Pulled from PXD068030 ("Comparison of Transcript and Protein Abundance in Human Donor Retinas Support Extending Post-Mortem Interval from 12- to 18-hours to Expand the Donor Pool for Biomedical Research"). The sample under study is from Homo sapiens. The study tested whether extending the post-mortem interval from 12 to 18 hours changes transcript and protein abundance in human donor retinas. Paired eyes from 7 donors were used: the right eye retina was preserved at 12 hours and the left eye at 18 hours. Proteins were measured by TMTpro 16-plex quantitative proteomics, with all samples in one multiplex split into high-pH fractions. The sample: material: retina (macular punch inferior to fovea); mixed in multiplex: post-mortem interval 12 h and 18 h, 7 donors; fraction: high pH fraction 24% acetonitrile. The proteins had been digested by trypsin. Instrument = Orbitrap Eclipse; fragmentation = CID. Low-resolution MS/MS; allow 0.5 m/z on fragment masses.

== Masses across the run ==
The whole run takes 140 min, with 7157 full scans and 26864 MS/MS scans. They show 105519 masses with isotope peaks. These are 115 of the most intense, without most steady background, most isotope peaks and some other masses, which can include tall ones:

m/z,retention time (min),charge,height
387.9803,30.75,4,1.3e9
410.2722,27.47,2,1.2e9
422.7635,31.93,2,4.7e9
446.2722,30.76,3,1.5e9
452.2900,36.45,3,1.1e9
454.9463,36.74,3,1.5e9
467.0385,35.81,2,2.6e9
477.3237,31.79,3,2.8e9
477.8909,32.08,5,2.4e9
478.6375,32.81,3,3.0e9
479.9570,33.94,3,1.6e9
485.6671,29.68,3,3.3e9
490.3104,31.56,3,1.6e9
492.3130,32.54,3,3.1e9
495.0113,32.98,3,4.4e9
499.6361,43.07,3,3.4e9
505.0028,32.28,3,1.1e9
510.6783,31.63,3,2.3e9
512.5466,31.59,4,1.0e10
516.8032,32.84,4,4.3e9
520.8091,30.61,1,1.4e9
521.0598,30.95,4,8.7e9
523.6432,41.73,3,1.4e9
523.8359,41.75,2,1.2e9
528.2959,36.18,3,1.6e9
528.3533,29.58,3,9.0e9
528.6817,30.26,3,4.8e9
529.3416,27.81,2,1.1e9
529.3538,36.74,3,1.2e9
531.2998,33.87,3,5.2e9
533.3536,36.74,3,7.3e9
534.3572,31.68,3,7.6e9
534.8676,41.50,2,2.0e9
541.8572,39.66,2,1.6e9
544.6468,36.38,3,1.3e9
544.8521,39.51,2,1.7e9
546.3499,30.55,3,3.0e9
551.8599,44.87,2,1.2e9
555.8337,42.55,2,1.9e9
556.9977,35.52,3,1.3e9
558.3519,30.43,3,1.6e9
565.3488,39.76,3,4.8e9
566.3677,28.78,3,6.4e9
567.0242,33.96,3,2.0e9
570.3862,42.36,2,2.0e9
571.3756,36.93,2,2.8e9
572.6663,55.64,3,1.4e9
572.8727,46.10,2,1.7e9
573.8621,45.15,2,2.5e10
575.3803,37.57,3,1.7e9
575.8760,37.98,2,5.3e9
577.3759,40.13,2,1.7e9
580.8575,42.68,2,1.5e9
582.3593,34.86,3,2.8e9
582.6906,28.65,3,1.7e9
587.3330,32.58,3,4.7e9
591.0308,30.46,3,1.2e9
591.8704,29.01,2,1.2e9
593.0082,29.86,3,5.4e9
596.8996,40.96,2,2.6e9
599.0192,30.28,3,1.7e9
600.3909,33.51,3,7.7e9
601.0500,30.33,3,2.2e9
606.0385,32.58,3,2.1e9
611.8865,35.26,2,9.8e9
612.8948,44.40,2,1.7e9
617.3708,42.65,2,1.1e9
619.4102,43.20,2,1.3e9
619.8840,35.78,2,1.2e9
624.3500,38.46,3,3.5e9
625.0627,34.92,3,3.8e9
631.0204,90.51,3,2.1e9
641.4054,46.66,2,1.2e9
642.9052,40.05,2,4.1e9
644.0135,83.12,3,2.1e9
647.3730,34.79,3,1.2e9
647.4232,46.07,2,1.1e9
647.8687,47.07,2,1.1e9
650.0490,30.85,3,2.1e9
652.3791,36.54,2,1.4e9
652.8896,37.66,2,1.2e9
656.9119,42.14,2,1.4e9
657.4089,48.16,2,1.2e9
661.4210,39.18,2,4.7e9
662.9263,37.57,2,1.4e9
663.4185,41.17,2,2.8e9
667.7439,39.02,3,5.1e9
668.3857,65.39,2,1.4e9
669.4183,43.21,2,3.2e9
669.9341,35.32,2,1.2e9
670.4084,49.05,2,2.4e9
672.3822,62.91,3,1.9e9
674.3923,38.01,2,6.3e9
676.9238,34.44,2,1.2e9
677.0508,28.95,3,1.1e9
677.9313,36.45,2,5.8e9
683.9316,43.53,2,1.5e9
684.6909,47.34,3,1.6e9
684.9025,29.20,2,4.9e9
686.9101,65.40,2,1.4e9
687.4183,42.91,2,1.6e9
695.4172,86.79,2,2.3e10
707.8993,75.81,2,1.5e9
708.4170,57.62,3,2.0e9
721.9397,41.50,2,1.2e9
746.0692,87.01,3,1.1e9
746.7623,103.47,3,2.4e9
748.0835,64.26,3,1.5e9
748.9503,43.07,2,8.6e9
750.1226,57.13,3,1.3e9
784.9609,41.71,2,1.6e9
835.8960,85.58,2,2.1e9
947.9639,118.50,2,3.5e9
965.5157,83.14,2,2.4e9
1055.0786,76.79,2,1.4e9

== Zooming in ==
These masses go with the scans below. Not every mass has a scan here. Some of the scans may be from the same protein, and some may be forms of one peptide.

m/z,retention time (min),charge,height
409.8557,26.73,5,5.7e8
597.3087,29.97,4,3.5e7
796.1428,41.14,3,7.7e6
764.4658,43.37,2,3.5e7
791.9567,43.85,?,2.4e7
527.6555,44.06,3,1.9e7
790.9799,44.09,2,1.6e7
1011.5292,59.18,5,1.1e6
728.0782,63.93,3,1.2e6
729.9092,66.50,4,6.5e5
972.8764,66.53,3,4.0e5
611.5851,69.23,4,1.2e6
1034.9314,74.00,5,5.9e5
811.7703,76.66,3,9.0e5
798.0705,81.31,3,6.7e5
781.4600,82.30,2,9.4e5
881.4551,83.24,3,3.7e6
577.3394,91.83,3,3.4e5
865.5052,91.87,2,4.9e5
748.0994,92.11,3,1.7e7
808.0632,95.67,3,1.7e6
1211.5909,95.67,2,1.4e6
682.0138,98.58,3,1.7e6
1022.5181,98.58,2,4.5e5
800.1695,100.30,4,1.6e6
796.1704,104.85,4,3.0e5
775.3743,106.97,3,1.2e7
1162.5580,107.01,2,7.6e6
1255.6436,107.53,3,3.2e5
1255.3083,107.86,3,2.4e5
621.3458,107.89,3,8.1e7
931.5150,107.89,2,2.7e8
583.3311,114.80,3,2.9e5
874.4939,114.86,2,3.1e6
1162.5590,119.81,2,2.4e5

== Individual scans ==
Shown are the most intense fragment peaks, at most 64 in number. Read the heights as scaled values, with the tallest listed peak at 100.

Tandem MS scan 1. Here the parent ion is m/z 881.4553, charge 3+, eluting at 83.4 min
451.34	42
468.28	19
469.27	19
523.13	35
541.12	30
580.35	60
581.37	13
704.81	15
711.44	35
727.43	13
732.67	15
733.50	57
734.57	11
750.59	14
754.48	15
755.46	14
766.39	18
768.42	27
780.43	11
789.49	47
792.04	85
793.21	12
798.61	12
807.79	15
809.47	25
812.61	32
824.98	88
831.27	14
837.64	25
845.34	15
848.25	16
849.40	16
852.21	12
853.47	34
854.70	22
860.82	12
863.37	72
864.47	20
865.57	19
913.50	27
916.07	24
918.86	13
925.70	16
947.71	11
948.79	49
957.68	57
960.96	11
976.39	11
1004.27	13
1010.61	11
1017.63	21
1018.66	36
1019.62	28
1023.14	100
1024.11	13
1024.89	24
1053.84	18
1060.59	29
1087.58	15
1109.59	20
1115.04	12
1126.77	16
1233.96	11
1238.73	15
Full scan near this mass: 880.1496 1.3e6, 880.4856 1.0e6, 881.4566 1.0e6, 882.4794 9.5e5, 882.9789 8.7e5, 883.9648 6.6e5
Fragment assignments:
451.34,y1
580.35,y2
711.44,y3
812.61,y4
913.50,y5
1060.59,y6
1010.61,b7
1109.59,b8
1238.73,b9
792.04,b13(2+)
916.07,b15(2+)
733.50,b12-H2O(2+)
957.68,b16-H2O(2+)
1023.14,b17-H2O(2+)
1087.58,b18-H2O(2+)
581.37,y2 isotope
Proposed sequence: (tmtpro)-DAGAEYVVESTGVFTTMEK(tmtpro) (90%)
Source protein: Glyceraldehyde-3-phosphate dehydrogenase (GAPDH, P04406)

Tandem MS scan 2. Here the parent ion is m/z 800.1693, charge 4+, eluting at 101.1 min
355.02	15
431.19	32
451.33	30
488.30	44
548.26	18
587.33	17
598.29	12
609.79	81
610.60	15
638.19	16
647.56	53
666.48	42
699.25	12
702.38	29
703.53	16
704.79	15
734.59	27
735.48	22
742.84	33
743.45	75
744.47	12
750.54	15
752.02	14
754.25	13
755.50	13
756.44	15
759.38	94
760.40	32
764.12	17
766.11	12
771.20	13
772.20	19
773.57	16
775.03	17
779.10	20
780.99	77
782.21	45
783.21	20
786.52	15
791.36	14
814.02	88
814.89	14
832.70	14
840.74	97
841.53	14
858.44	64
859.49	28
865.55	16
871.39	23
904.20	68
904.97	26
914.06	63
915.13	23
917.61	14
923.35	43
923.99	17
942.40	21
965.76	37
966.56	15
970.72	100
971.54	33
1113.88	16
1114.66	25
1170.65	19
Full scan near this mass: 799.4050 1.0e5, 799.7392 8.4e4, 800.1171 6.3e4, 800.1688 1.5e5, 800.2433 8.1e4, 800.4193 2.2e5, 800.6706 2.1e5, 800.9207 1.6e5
Fragment assignments:
431.19,y4
488.30,y5
587.33,y6
702.38,y7
759.38,y8
858.44,y9
971.54,y10
755.50,b12(2+)
840.74,b14(2+)
914.06,b15(2+)
970.72,b16(2+)
1170.65,b20(2+)
917.61,a7
703.53,y7 isotope
760.40,y8 isotope
859.49,y9 isotope
Proposed sequence: (tmtpro)-SALQAIGVEAHQAVM(ox)IGDDIVGDVGGAQR (99%)
Source protein: Phospholysine phosphohistidine inorganic pyrophosphate phosphatase (LHPP, Q9H008)

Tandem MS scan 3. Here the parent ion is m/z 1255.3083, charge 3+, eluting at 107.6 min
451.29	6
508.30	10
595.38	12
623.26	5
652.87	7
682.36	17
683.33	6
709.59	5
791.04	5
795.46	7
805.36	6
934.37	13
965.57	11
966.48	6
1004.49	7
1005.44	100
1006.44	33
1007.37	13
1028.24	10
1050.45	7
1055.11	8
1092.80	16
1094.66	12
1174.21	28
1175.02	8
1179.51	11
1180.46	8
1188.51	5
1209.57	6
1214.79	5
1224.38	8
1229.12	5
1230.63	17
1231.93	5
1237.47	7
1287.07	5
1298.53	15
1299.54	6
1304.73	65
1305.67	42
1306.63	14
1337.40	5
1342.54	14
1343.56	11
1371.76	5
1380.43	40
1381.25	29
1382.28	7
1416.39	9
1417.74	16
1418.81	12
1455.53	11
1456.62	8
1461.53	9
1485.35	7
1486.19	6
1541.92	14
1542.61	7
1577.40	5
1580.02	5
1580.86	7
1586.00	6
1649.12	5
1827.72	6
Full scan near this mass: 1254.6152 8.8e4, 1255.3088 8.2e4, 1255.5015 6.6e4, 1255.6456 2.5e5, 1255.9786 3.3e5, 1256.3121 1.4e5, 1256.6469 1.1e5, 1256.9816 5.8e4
Fragment assignments:
451.29,y1
508.30,y2
595.38,y3
682.36,y4
795.46,y5
965.57,y7
1304.73,y10
652.87,y10(2+)
1417.74,y11
709.59,y11(2+)
1580.86,y12
791.04,y12(2+)
1380.43,y22(2+)
805.36,b5
934.37,b6
1005.44,b7
1298.53,b10
1028.24,b16(2+)
1092.80,b17(2+)
1174.21,b18(2+)
1230.63,b19(2+)
1485.35,b24(2+)
1541.92,b25(2+)
1094.66,y8 or y17(2+)
683.33,y4 isotope
966.48,y7 isotope
1006.44,b7 isotope
1299.54,b10 isotope
1305.67,y10 isotope
1418.81,y11 isotope
Proposed sequence: (tmtpro)-N(deam)GDNVEAPPVYDSYEVEYLPIEGLLSSGK(tmtpro) (75%); else (tmtpro)-NGDN(deam)VEAPPVYDSYEVEYLPIEGLLSSGK(tmtpro) (20%)
The fragments leave the site open.
Source protein: Seizure protein 6 homolog (SEZ6, Q53EL9)

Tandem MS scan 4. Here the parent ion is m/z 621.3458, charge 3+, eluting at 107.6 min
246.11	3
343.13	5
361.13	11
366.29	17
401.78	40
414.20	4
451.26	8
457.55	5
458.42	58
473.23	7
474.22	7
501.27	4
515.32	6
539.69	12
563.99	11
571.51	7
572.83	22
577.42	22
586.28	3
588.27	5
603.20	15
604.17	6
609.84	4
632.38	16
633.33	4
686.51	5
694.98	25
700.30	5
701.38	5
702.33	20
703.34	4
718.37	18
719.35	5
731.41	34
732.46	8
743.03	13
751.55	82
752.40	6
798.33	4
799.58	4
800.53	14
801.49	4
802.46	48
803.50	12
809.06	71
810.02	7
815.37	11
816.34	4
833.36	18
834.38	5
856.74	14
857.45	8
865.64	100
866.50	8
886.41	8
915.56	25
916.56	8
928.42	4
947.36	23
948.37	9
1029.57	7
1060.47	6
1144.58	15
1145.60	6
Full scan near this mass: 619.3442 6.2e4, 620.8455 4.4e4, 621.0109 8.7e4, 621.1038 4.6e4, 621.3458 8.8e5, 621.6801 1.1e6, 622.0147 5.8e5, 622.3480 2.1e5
Fragment assignments:
246.11,y2
361.13,y3
718.37,y6
833.36,y7
947.36,y8
1060.47,y9
632.38,b3
731.41,b4
366.29,b4(2+)
802.46,b5
401.78,b5(2+)
915.56,b6
458.42,b6(2+)
1029.57,b7
515.32,b7(2+)
1144.58,b8
572.83,b8(2+)
694.98,b10(2+)
751.55,b11(2+)
809.06,b12(2+)
865.64,b13(2+)
343.13,y3-H2O
603.20,y5-H2O
700.30,y6-H2O
701.38,y6-NH3
815.37,y7-H2O
501.27,b2-H2O
563.99,b8-H2O(2+)
856.74,b13-H2O(2+)
604.17,y5-H2O isotope
633.33,b3 isotope
719.35,y6 isotope
732.46,b4 isotope
803.50,b5 isotope
834.38,y7 isotope
916.56,b6 isotope
948.37,y8 isotope
1145.60,b8 isotope
Proposed sequence: (tmtpro)-VDIVAINDPFIDLN (99%)
Source protein: Glyceraldehyde-3-phosphate dehydrogenase (GAPDH, P04406)

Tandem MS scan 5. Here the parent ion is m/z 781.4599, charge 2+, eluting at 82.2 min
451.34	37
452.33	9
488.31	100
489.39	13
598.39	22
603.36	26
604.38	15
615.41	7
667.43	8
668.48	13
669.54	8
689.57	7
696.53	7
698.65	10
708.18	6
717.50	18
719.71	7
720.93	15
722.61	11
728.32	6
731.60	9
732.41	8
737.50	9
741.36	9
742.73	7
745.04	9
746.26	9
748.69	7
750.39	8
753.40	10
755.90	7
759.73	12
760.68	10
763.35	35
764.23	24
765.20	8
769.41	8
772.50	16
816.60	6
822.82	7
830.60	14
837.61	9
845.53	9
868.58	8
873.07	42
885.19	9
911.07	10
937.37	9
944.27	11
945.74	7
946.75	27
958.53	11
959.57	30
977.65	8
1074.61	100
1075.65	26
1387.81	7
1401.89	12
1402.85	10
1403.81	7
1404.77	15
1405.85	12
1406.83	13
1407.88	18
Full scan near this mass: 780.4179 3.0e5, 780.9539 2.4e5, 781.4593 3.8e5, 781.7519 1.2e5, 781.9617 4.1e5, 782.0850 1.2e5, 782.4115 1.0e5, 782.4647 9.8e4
Fragment assignments: -
Proposed sequence: not identified

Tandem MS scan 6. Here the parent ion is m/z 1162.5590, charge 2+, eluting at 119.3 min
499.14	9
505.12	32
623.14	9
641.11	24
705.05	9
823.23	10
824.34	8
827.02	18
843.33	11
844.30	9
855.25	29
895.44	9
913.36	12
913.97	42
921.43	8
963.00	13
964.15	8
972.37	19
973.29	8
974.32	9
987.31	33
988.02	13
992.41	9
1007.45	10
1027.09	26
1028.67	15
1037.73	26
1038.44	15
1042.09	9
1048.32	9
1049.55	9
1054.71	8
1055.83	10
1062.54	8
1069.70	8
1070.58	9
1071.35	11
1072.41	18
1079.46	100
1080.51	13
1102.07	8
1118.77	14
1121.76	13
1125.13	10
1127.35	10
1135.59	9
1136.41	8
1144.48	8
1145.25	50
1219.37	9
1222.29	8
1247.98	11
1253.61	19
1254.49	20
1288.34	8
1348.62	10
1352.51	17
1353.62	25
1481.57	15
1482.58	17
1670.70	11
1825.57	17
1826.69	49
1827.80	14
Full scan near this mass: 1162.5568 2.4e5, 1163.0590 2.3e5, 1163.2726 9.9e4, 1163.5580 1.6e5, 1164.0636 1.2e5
Fragment assignments:
499.14,y4
843.33,y8
972.37,y9
1071.35,y10
1253.61,b9
1352.51,b10
1481.57,b11
1825.57,b15
1482.58,b11 isotope
Proposed sequence: (tmtpro)-WGDAGAEYVVESTGVFTTM (60%)
Source protein: Glyceraldehyde-3-phosphate dehydrogenase (GAPDH, P04406), if the peptide is right

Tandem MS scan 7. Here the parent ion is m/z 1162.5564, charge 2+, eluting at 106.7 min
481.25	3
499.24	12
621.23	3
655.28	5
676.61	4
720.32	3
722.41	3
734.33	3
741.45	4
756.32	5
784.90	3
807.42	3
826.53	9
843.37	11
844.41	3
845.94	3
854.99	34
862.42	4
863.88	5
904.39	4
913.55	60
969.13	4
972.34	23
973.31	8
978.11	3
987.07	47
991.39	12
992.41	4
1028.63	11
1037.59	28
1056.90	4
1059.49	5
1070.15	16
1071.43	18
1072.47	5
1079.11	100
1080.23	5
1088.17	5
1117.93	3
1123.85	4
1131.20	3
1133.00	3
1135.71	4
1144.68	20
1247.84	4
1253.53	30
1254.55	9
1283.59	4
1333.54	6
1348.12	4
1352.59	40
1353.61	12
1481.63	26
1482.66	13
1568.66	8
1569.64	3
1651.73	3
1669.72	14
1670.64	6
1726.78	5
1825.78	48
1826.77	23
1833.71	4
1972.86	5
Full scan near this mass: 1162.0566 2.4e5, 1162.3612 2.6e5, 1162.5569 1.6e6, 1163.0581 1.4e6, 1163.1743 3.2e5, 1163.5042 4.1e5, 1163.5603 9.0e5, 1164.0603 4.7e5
Fragment assignments:
499.24,y4
655.28,y6
756.32,y7
843.37,y8
972.34,y9
1071.43,y10
1333.54,y12
1833.71,y18
734.33,b4
862.42,b6
991.39,b7
1253.53,b9
1352.59,b10
1481.63,b11
1568.66,b12
1669.72,b13
1726.78,b14
1825.78,b15
1972.86,b16
481.25,y4-H2O
1651.73,b13-H2O
992.41,b7 isotope
1072.47,y10 isotope
1254.55,b9 isotope
1353.61,b10 isotope
1482.66,b11 isotope
1569.64,b12 isotope
1670.64,b13 isotope
1826.77,b15 isotope
Proposed sequence: (tmtpro)-WGDAGAEYVVESTGVFTTM (99%)
Source protein: Glyceraldehyde-3-phosphate dehydrogenase (GAPDH, P04406)

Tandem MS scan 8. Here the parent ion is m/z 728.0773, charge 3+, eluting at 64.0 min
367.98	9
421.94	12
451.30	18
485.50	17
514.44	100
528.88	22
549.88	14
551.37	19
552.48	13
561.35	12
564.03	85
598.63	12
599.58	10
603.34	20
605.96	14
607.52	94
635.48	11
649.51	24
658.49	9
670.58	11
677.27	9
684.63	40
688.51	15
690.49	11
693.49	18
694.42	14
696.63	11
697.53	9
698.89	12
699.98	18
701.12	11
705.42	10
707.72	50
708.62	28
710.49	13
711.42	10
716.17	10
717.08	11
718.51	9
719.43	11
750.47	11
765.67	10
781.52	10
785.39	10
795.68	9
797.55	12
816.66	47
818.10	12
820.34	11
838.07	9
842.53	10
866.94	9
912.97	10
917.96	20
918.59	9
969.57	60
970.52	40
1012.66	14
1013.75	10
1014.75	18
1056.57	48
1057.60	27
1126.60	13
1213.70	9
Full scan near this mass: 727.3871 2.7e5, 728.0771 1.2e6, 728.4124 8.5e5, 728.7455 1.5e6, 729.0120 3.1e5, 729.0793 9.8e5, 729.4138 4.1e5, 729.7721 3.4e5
Fragment assignments:
688.51,y6
785.39,y7
969.57,y9
1056.57,y10
528.88,y10(2+)
603.34,b4
842.53,b7
1126.60,b10
564.03,b10(2+)
1213.70,b11
607.52,b11(2+)
690.49,b13-H2O(2+)
514.44,b9(2+) or b3-H2O
1057.60,y10 isotope
Proposed sequence: (tmtpro)-LGGAPAAQGVSPSPSAILER (90%)
Source protein: SRC kinase signaling inhibitor 1 (SRCIN1, Q9C0H9)

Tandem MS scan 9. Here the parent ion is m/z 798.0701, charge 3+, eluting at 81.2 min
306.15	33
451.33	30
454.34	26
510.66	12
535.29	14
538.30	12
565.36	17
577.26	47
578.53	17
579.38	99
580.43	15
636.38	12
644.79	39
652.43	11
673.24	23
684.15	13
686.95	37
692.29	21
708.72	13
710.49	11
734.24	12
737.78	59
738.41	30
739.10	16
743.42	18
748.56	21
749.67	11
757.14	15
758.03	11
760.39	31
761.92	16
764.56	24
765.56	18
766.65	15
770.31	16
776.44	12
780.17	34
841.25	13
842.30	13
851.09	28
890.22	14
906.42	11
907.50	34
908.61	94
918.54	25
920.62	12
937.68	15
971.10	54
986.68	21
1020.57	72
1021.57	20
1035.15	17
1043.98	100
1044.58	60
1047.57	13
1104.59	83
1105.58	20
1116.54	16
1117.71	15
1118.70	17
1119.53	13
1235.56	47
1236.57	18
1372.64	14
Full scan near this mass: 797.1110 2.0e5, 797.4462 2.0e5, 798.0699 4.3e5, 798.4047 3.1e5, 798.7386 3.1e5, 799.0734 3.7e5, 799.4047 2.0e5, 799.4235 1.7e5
Fragment assignments:
306.15,y2
577.26,y5
692.29,y6
918.54,y8
1047.57,y9
1104.59,y10
1235.56,y11
1372.64,y12
686.95,y12(2+)
535.29,b2
760.39,b4
907.50,b5
1020.57,b6
579.38,b7(2+)
644.79,b8(2+)
673.24,b9(2+)
737.78,b10(2+)
851.09,b12(2+)
908.61,b13(2+)
986.68,b15(2+)
1043.98,b16(2+)
920.62,y16-H2O(2+)
1035.15,b16-H2O(2+)
743.42,y13(2+) or b4-NH3
1021.57,b6 isotope
1105.58,y10 isotope
1236.57,y11 isotope
Proposed sequence: (tmtpro)-ETPQFLHMGEIIDGVDMR (99%)
Source protein: Cell surface hyaluronidase CEMIP2 (CEMIP2, Q9UHN6)

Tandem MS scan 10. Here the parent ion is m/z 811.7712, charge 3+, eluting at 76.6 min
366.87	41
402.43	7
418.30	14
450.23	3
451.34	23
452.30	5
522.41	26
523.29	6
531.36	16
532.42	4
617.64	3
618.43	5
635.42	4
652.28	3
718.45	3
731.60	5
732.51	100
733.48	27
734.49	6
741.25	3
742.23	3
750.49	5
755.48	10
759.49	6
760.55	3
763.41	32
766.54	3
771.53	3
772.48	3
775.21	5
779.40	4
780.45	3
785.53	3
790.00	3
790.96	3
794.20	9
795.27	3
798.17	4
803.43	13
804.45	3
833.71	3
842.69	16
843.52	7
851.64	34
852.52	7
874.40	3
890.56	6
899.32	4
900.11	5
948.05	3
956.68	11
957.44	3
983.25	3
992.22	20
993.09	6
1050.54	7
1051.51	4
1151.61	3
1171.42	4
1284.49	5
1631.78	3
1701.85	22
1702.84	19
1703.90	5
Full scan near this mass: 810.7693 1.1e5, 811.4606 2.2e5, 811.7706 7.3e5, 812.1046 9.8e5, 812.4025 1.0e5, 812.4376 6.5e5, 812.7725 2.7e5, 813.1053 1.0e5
Fragment assignments:
451.34,y1
522.41,y2
635.42,y3
772.48,y11(2+)
418.30,b1
531.36,b2
890.56,b6
1050.54,b7
1151.61,b8
759.49,b11(2+)
956.68,b15(2+)
992.22,b16(2+)
763.41,y11-H2O(2+)
750.49,b11-H2O(2+)
366.87,y4(2+) or b4(2+)
732.51,y4 or b4
803.43,b5 or y5
842.69,b13-H2O(2+) or y13-H2O(2+)
851.64,y13(2+) or b13(2+)
1701.85,y13 or b13
452.30,y1 isotope
523.29,y2 isotope
532.42,b2 isotope
1051.51,b7 isotope
Proposed sequence: (tmtpro)-IISNASC(cam)TTNC(triox)LAPLAK(tmtpro) (85%)
Source protein: Glyceraldehyde-3-phosphate dehydrogenase (GAPDH, P04406)

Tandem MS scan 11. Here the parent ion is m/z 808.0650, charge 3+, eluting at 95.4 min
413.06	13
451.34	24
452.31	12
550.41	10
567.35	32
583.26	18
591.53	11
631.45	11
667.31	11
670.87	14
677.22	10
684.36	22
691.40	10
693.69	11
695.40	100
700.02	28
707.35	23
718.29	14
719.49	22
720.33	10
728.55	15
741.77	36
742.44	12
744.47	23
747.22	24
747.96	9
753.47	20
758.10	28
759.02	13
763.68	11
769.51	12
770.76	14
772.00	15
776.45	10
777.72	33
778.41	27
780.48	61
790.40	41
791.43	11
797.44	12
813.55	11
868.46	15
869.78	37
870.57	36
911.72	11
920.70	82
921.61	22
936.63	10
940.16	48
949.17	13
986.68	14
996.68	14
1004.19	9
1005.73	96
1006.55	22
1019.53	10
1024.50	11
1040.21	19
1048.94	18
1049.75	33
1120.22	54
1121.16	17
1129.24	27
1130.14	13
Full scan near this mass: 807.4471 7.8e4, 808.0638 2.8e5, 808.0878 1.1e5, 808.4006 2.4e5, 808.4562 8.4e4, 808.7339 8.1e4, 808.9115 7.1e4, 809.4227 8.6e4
Fragment assignments:
413.06,y3
583.26,y5
684.36,y6
797.44,y7
868.46,y8
1024.50,y10
707.35,b4
1019.53,b7
700.02,b10(2+)
728.55,b11(2+)
777.72,b12(2+)
813.55,b13(2+)
869.78,b14(2+)
920.70,b15(2+)
949.17,b16(2+)
1005.73,b17(2+)
1048.94,b18(2+)
1129.24,b19(2+)
940.16,b16-H2O(2+)
1120.22,b19-H2O(2+)
Proposed sequence: (tmtpro)-DLSSPSQYDTGVALTGLSC(cam)F (90%)
Source protein: AP-3 complex subunit delta-1 (AP3D1, O14617)

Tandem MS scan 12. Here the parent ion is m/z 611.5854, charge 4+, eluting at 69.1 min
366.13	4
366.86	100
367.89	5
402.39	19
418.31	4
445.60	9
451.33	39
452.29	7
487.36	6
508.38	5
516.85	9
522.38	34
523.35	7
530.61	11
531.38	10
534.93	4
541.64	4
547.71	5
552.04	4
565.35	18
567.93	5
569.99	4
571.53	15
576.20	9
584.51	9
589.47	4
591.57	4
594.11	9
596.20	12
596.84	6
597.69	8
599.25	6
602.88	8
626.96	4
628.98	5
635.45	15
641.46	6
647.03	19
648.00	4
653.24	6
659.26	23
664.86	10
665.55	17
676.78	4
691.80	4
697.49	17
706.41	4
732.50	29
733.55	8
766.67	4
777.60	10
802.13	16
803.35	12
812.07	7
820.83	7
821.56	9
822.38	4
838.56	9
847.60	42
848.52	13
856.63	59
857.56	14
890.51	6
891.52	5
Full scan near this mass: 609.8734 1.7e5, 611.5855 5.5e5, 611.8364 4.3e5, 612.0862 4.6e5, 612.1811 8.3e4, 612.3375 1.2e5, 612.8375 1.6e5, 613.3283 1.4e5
Against scan 10, the neutral mass is about 10.02 Da heavier. Shared peaks include that scan's b1, b6, y1, y2 and y3. Moved by the same mass, divided by the ion's charge: that scan's y11(2+) to 777.60.
Fragment assignments:
451.33,y1
522.38,y2
635.45,y3
596.20,y8(2+)
647.03,y9(2+)
697.49,y10(2+)
777.60,y11(2+)
418.31,b1
890.51,b6
366.86,y4(2+) or b4(2+)
402.39,y5(2+) or b5(2+)
732.50,y4 or b4
847.60,b13-H2O(2+) or y13-H2O(2+)
856.63,y13(2+) or b13(2+)
452.29,y1 isotope
523.35,y2 isotope
891.52,b6 isotope
Proposed sequence: (tmtpro)-IISNASC(cam)TTN(deam)C(cam)LAPLAK(tmtpro) (80%); else (tmtpro)-IISN(deam)ASC(cam)TTNC(cam)LAPLAK(tmtpro) (15%)
The fragments leave the site open.
Source protein: Glyceraldehyde-3-phosphate dehydrogenase (GAPDH, P04406)

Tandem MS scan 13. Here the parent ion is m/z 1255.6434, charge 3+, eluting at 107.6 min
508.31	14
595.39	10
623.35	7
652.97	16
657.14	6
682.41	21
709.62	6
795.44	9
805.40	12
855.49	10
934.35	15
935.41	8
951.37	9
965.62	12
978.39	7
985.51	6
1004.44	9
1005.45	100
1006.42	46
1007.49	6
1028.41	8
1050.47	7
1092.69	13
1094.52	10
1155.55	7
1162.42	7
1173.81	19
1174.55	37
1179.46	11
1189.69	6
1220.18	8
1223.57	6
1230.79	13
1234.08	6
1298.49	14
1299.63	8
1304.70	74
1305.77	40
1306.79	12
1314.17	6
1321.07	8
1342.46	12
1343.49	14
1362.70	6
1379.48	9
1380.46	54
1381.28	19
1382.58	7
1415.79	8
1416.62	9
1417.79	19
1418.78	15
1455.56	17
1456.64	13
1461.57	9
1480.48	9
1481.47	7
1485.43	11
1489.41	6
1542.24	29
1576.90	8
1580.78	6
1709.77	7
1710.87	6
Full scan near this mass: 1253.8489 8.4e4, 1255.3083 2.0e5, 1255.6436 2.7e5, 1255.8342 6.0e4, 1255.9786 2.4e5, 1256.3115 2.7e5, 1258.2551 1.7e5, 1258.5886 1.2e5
Fragment assignments:
508.31,y2
595.39,y3
682.41,y4
795.44,y5
965.62,y7
1304.70,y10
652.97,y10(2+)
1417.79,y11
709.62,y11(2+)
1580.78,y12
855.49,y13(2+)
1234.08,y19(2+)
1380.46,y22(2+)
1415.79,y23(2+)
1480.48,y24(2+)
805.40,b5
934.35,b6
1005.45,b7
1298.49,b10
1461.57,b11
978.39,b15(2+)
1028.41,b16(2+)
1092.69,b17(2+)
1173.81,b18(2+)
1230.79,b19(2+)
1485.43,b24(2+)
1542.24,b25(2+)
1189.69,y9-H2O
1094.52,y8 or y17(2+)
935.41,b6 isotope
1006.42,b7 isotope
1299.63,b10 isotope
1305.77,y10 isotope
1418.78,y11 isotope
Proposed sequence: (tmtpro)-N(deam)GDNVEAPPVYDSYEVEYLPIEGLLSSGK(tmtpro) as its M+1 isotope (65%); else (tmtpro)-NGDN(deam)VEAPPVYDSYEVEYLPIEGLLSSGK(tmtpro) as its M+1 isotope (25%)
Source protein: Seizure protein 6 homolog (SEZ6, Q53EL9)

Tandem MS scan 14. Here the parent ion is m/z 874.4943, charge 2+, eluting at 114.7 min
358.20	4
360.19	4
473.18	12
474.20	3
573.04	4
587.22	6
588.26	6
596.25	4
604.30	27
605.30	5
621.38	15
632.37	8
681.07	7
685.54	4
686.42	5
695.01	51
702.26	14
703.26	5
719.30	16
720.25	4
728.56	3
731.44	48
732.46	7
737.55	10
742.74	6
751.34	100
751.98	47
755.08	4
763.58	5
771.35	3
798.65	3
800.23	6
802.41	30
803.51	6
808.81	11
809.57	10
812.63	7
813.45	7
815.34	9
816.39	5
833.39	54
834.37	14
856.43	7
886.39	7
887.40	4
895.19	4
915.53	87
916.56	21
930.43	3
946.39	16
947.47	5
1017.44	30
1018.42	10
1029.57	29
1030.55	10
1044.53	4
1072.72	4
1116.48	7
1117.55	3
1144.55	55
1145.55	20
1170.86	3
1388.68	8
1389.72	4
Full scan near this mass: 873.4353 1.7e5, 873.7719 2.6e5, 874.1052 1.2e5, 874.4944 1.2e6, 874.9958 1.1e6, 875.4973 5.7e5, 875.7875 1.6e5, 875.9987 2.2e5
Relative to scan 4, the neutral mass is about 114.04 Da lighter. Recurring here: scan 4's b3, b4, b5, b6, b7 and b8. Moved by the same mass: scan 4's y6 to 604.30 (y5 here), y7 to 719.30 (y6 here), y8 to 833.39 (y7 here), y9 to 946.39 (y8 here).
Fragment assignments:
360.19,y3
604.30,y5
719.30,y6
833.39,y7
946.39,y8
1017.44,y9
1116.48,y10
632.37,b3
731.44,b4
802.41,b5
915.53,b6
1029.57,b7
1144.55,b8
1388.68,b10
587.22,y5-NH3
815.34,y7-H2O
605.30,y5 isotope
720.25,y6 isotope
732.46,b4 isotope
803.51,b5 isotope
834.37,y7 isotope
916.56,b6 isotope
947.47,y8 isotope
1018.42,y9 isotope
1030.55,b7 isotope
1117.55,y10 isotope
1145.55,b8 isotope
1389.72,b10 isotope
Proposed sequence: (tmtpro)-VDIVAINDPFIDL (99%)
Source protein: Glyceraldehyde-3-phosphate dehydrogenase (GAPDH, P04406)

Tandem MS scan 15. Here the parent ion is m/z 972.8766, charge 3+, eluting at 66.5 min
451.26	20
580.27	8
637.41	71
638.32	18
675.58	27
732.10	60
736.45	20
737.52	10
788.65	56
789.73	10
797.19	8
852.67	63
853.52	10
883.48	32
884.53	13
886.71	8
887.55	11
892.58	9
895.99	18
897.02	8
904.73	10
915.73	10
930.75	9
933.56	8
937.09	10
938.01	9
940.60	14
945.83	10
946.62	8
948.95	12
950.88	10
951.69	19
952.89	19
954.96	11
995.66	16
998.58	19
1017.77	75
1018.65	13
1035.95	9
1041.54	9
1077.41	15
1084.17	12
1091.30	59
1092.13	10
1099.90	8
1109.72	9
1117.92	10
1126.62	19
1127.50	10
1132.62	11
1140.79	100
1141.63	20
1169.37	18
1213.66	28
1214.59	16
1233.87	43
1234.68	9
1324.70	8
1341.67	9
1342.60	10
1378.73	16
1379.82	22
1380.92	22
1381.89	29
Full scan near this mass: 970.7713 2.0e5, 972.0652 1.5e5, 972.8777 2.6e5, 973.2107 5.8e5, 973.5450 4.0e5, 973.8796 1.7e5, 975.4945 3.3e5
Fragment assignments:
451.26,y1
580.27,y2
637.41,y3
736.45,y4
883.48,y5
998.58,y6
1126.62,y7
1213.66,y8
1341.67,y9
995.66,b3
675.58,b6(2+)
732.10,b7(2+)
788.65,b8(2+)
852.67,b9(2+)
895.99,b10(2+)
1017.77,b12(2+)
1091.30,b13(2+)
1140.79,b14(2+)
1169.37,b15(2+)
1233.87,b16(2+)
1324.70,y9-NH3
638.32,y3 isotope
884.53,y5 isotope
1127.50,y7 isotope
1214.59,y8 isotope
Proposed sequence: (tmtpro)-K(tmtpro)EEPQELLQSQDFVGEK(tmtpro) (99%)
Source protein: Isoform ATE1-2 of Arginyl-tRNA--protein transferase 1 (ATE1, O95260-2) (or a close relative)

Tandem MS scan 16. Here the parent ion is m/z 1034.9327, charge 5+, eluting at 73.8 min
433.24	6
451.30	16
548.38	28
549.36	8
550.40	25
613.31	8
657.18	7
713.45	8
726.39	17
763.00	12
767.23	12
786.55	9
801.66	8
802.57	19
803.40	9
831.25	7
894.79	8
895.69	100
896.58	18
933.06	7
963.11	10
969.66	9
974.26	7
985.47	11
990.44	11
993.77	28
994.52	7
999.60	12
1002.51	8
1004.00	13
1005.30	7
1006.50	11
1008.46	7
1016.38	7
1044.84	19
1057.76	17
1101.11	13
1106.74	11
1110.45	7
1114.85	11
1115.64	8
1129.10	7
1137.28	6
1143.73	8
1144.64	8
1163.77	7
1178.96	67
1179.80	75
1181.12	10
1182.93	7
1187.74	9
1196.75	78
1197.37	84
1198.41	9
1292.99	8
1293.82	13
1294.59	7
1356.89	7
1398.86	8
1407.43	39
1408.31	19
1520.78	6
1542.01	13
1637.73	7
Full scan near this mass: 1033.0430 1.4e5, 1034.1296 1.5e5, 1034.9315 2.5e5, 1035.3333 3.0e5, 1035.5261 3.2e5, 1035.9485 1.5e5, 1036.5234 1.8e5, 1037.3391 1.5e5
Fragment assignments:
451.30,y1
550.40,y2
713.45,y3
1044.84,y16(2+)
1101.11,y17(2+)
1407.43,y22(2+)
767.23,b9(2+)
802.57,b10(2+)
831.25,b11(2+)
895.69,b12(2+)
993.77,b14(2+)
1057.76,b15(2+)
1143.73,b17(2+)
1178.96,b18(2+)
1356.89,b21(2+)
1542.01,b24(2+)
1114.85,y7 or b16(2+)
Proposed sequence: (tmtpro)-K(tmtpro)QPPGSEEAAGEPVQN(deam)GAPEEEQLPPESSYSLLAENSYVK(tmtpro) as its M+1 isotope (80%)
Source protein: AP-3 complex subunit delta-1 (AP3D1, O14617), if the peptide is right

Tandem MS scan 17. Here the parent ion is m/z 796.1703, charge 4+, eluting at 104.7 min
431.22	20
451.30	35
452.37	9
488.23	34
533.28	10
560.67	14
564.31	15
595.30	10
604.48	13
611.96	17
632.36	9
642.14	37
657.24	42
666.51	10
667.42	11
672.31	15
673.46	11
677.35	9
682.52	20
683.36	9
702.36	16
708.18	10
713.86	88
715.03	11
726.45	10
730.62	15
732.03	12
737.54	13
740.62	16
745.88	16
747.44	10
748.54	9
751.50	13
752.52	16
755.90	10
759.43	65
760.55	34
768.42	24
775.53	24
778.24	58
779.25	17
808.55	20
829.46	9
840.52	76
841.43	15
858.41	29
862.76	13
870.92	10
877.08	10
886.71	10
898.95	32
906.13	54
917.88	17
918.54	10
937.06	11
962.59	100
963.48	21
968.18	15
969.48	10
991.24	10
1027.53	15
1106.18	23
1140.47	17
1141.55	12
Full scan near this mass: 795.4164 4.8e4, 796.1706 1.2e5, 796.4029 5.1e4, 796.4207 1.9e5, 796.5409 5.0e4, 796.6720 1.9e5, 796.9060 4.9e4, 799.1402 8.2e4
Against scan 2, this peptide measures about 16.00 Da lighter. Shared peaks include scan 2's b14(2+), y4, y5, y7, y8 and y9. Moved by the same mass, divided by the ion's charge: scan 2's b15(2+) to 906.13, b16(2+) to 962.59.
Fragment assignments:
431.22,y4
488.23,y5
702.36,y7
759.43,y8
858.41,y9
969.48,y19(2+)
775.53,b5
840.52,b14(2+)
906.13,b15(2+)
962.59,b16(2+)
991.24,b17(2+)
1106.18,b19(2+)
747.44,a5
760.55,y8 isotope
Proposed sequence: (tmtpro)-SALQAIGVEAHQAVMIGDDIVGDVGGAQR (99%)
Source protein: Phospholysine phosphohistidine inorganic pyrophosphate phosphatase (LHPP, Q9H008)

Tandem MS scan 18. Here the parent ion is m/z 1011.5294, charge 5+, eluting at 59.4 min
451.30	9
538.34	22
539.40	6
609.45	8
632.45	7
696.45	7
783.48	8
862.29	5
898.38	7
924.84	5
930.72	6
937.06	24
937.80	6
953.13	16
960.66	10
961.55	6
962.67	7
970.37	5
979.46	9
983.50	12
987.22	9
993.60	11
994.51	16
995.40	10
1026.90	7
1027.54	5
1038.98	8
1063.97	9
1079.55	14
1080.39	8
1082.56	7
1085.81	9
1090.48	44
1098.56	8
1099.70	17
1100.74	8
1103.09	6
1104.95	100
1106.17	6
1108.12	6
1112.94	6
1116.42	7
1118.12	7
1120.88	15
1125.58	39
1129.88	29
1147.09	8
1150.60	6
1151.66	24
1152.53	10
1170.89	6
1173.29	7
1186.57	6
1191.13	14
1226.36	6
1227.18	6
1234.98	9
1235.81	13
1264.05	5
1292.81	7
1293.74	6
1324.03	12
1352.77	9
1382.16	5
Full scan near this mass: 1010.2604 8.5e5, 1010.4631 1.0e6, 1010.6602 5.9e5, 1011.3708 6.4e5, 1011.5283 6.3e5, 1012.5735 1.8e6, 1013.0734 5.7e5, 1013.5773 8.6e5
Fragment assignments:
451.30,y1
538.34,y2
609.45,y3
696.45,y4
783.48,y5
1085.81,y8
1292.81,y19(2+)
1104.95,b23(3+)
539.40,y2 isotope
Proposed sequence: (tmtpro)-SGSALLQSQSSTEDPK(tmtpro)DEPAELK(tmtpro)PDSEDLSSQSSASK(tmtpro) as its M+1 isotope (90%)
Source protein: E3 ubiquitin-protein ligase BRE1A (RNF20, Q5VTR2)

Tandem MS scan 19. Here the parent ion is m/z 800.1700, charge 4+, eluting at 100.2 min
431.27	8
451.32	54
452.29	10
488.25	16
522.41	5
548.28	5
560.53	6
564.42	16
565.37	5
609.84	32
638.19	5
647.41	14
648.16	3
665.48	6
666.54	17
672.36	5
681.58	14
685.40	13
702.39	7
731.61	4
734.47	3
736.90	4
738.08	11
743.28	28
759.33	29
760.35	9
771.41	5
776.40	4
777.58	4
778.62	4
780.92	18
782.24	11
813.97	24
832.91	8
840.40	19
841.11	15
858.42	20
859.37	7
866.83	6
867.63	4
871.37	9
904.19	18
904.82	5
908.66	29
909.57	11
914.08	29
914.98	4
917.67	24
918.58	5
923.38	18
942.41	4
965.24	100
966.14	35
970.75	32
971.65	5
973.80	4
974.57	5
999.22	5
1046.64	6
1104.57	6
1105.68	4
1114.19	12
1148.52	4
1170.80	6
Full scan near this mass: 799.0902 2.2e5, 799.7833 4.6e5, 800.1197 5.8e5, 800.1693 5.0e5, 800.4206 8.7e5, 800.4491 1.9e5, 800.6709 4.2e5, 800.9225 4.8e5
Same precursor as scan 2. Recurring here: that scan's b15(2+), b16(2+), b20(2+), y4, y5, y7, y8 and y9.
Fragment assignments:
431.27,y4
488.25,y5
702.39,y7
759.33,y8
858.42,y9
914.08,b15(2+)
970.75,b16(2+)
999.22,b17(2+)
1114.19,b19(2+)
1170.80,b20(2+)
685.40,y7-NH3
548.28,a3
840.40,b14(2+) or y9-H2O
760.35,y8 isotope
859.37,y9 isotope
Proposed sequence: (tmtpro)-SALQAIGVEAHQAVM(ox)IGDDIVGDVGGAQR (90%)
Source protein: Phospholysine phosphohistidine inorganic pyrophosphate phosphatase (LHPP, Q9H008)

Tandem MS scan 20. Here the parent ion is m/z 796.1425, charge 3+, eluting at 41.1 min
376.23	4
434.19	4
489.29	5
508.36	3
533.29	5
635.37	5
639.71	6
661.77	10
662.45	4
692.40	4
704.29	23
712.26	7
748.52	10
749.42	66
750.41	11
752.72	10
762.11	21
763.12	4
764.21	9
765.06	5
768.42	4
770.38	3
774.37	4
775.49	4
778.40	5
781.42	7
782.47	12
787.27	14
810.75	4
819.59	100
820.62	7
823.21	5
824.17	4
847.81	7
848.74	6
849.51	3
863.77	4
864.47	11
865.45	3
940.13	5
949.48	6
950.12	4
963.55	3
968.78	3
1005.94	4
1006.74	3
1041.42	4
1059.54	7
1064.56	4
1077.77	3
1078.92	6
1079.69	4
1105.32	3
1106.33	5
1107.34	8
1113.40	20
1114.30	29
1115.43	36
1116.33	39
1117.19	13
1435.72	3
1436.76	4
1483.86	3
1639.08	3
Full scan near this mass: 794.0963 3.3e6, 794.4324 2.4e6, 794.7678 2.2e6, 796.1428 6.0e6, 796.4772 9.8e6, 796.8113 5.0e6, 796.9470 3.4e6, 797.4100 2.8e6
Fragment assignments:
508.36,y2
692.40,y4
749.42,y5
864.47,y6
963.55,y7
1064.56,y8
863.77,y11(2+)
949.48,y13(2+)
376.23,b1
489.29,b2
661.77,b7(2+)
762.11,b9(2+)
819.59,b10(2+)
940.13,b13(2+)
968.78,b14(2+)
704.29,b8-NH3(2+)
750.41,y5 isotope
865.45,y6 isotope
Proposed sequence: (tmtpro)-AITATQK(tmtpro)TVDGPSGK(tmtpro) (99%)
Source protein: Glyceraldehyde-3-phosphate dehydrogenase (GAPDH, P04406)

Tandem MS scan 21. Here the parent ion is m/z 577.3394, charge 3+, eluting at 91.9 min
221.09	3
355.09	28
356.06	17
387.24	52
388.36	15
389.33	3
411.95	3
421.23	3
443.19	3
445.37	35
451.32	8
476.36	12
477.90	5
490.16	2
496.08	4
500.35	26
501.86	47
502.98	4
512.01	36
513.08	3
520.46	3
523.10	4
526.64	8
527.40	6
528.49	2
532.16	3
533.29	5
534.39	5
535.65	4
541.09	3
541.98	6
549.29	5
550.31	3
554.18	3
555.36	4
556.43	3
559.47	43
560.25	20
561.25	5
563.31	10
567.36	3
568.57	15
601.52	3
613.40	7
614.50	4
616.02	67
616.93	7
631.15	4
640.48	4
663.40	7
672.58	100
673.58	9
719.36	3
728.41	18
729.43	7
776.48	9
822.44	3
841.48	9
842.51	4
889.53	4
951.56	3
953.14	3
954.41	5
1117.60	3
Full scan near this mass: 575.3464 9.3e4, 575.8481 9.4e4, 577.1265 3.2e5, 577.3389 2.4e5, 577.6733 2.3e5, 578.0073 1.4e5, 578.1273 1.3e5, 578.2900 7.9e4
Fragment assignments:
387.24,y3
500.35,y4
613.40,y5
728.41,y6
841.48,y7
421.23,y7(2+)
477.90,y8(2+)
534.39,y9(2+)
663.40,b3
776.48,b4
889.53,b5
445.37,b5(2+)
501.86,b6(2+)
1117.60,b7
559.47,b7(2+)
616.02,b8(2+)
672.58,b9(2+)
388.36,y3 isotope
729.43,y6 isotope
842.51,y7 isotope
Proposed sequence: (tmtpro)-ETQILLDLLPDR (99%)
Source protein: N6-Methyl-AMP deaminase (MAPDA, Q6DHV7)

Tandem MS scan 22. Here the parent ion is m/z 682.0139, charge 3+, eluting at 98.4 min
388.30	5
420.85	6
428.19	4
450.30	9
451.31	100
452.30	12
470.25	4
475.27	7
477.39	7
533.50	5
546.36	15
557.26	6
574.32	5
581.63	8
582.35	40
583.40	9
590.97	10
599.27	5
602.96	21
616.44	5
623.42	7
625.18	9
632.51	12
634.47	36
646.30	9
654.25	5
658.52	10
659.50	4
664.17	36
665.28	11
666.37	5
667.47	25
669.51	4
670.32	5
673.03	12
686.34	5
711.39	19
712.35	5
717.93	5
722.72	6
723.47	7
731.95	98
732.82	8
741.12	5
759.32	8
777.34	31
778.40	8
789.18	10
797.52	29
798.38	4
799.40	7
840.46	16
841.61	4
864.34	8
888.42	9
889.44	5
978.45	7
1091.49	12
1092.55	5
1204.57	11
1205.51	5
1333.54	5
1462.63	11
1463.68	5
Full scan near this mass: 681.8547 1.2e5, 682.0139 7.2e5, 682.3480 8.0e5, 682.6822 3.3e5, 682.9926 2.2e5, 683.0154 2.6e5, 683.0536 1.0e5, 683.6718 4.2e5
Fragment assignments:
451.31,y1
582.35,y2
711.39,y3
840.46,y4
420.85,y4(2+)
477.39,y5(2+)
590.97,y7(2+)
634.47,y8(2+)
664.17,b6
777.34,b7
864.34,b8
978.45,b9
1091.49,b10
546.36,b10(2+)
1204.57,b11
602.96,b11(2+)
1333.54,b12
667.47,b12(2+)
1462.63,b13
731.95,b13(2+)
797.52,b14(2+)
646.30,b6-H2O
759.32,b7-H2O
658.52,b12-H2O(2+)
452.30,y1 isotope
583.40,y2 isotope
665.28,b6 isotope
712.35,y3 isotope
778.40,b7 isotope
1092.55,b10 isotope
1205.51,b11 isotope
1463.68,b13 isotope
Proposed sequence: C(cam)SDSTLLSNLLEEMK(tmtpro) (99%)
Source protein: AP-3 complex subunit delta-1 (AP3D1, O14617)

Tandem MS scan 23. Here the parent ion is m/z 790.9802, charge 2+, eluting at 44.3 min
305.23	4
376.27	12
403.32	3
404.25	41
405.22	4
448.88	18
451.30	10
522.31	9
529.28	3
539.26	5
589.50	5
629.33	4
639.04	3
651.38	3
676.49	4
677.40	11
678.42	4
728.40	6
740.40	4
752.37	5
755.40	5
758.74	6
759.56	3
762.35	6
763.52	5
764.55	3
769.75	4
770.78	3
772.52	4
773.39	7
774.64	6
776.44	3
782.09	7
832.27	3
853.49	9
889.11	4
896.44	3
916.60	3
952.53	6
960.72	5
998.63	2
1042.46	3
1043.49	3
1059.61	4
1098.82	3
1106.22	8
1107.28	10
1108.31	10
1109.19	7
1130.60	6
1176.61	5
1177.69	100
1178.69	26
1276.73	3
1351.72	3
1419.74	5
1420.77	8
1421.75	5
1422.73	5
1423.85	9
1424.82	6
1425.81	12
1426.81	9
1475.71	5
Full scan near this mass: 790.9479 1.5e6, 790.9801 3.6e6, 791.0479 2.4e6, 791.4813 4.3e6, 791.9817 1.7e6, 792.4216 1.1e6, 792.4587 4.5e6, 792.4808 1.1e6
Fragment assignments:
451.30,y1
522.31,y2
651.38,y3
752.37,y4
853.49,y5
952.53,y6
1177.69,y8
589.50,y8(2+)
404.25,b1
629.33,b3
728.40,b4
1059.61,b7
1130.60,b8
1042.46,b7-NH3
376.27,a1
782.09,precursor-H2O(2+)
405.22,b1 isotope
1178.69,y8 isotope
Proposed sequence: (tmtpro)-VPQVTTEAK(tmtpro) (99%)
Source protein: Cell cycle exit and neuronal differentiation protein 1 (CEND1, Q8N111)

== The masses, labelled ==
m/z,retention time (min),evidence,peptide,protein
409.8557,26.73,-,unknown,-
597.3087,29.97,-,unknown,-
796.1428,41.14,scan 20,(tmtpro)-AITATQK(tmtpro)TVDGPSGK(tmtpro),GAPDH
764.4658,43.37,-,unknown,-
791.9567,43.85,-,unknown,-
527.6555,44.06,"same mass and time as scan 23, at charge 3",(tmtpro)-VPQVTTEAK(tmtpro),CEND1
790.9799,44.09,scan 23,(tmtpro)-VPQVTTEAK(tmtpro),CEND1
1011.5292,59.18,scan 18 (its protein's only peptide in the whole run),(tmtpro)-SGSALLQSQSSTEDPK(tmtpro)DEPAELK(tmtpro)PDSEDLSSQSSASK(tmtpro) as its M+1 isotope,RNF20 (rests on one peptide)
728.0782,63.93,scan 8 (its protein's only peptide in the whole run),(tmtpro)-LGGAPAAQGVSPSPSAILER,SRCIN1 (rests on one peptide)
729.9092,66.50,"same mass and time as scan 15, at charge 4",(tmtpro)-K(tmtpro)EEPQELLQSQDFVGEK(tmtpro),ATE1 (or a close relative)
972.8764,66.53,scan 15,(tmtpro)-K(tmtpro)EEPQELLQSQDFVGEK(tmtpro),ATE1 (or a close relative)
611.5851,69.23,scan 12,(tmtpro)-IISNASC(cam)TTN(deam)C(cam)LAPLAK(tmtpro) (site uncertain),GAPDH
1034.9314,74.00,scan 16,(tmtpro)-K(tmtpro)QPPGSEEAAGEPVQN(deam)GAPEEEQLPPESSYSLLAENSYVK(tmtpro) as its M+1 isotope (uncertain),"AP3D1, if the peptide is right"
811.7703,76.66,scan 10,(tmtpro)-IISNASC(cam)TTNC(triox)LAPLAK(tmtpro),GAPDH
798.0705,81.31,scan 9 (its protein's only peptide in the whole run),(tmtpro)-ETPQFLHMGEIIDGVDMR,CEMIP2 (rests on one peptide)
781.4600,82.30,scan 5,unknown,-
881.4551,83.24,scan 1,(tmtpro)-DAGAEYVVESTGVFTTMEK(tmtpro),GAPDH
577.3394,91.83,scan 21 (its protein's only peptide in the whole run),(tmtpro)-ETQILLDLLPDR,MAPDA (rests on one peptide)
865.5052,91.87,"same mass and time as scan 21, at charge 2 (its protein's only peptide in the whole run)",(tmtpro)-ETQILLDLLPDR,MAPDA (rests on one peptide)
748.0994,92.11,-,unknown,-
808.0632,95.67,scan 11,(tmtpro)-DLSSPSQYDTGVALTGLSC(cam)F,AP3D1
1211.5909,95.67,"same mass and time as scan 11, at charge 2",(tmtpro)-DLSSPSQYDTGVALTGLSC(cam)F,AP3D1
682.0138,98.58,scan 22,C(cam)SDSTLLSNLLEEMK(tmtpro),AP3D1
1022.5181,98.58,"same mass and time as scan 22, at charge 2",C(cam)SDSTLLSNLLEEMK(tmtpro),AP3D1
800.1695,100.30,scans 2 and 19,(tmtpro)-SALQAIGVEAHQAVM(ox)IGDDIVGDVGGAQR,LHPP
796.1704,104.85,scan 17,(tmtpro)-SALQAIGVEAHQAVMIGDDIVGDVGGAQR,LHPP
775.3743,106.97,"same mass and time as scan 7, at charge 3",(tmtpro)-WGDAGAEYVVESTGVFTTM,GAPDH
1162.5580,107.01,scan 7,(tmtpro)-WGDAGAEYVVESTGVFTTM,GAPDH
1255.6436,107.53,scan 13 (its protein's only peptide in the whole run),(tmtpro)-N(deam)GDNVEAPPVYDSYEVEYLPIEGLLSSGK(tmtpro) as its M+1 isotope (uncertain),SEZ6 (rests on one peptide)
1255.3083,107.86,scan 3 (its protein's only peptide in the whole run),(tmtpro)-N(deam)GDNVEAPPVYDSYEVEYLPIEGLLSSGK(tmtpro) (site uncertain),SEZ6 (rests on one peptide)
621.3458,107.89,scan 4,(tmtpro)-VDIVAINDPFIDLN,GAPDH
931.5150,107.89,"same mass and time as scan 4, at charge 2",(tmtpro)-VDIVAINDPFIDLN,GAPDH
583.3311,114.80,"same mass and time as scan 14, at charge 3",(tmtpro)-VDIVAINDPFIDL,GAPDH
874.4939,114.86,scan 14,(tmtpro)-VDIVAINDPFIDL,GAPDH
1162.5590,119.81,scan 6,(tmtpro)-WGDAGAEYVVESTGVFTTM (uncertain),"GAPDH, if the peptide is right"

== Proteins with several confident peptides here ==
- Scans 1, 4, 7, 10, 12, 14 and 20: 6 peptides of Glyceraldehyde-3-phosphate dehydrogenase (GAPDH, P04406). These scans cover residues 28-41, 87-107, 146-162 and 180-194 of its 335 residues. Scan 6 may belong here too.
- Scans 11 and 22: 2 peptides of AP-3 complex subunit delta-1 (AP3D1, O14617). These scans cover residues 119-138 and 1133-1147 of its 1153 residues. Scan 16 may belong here too.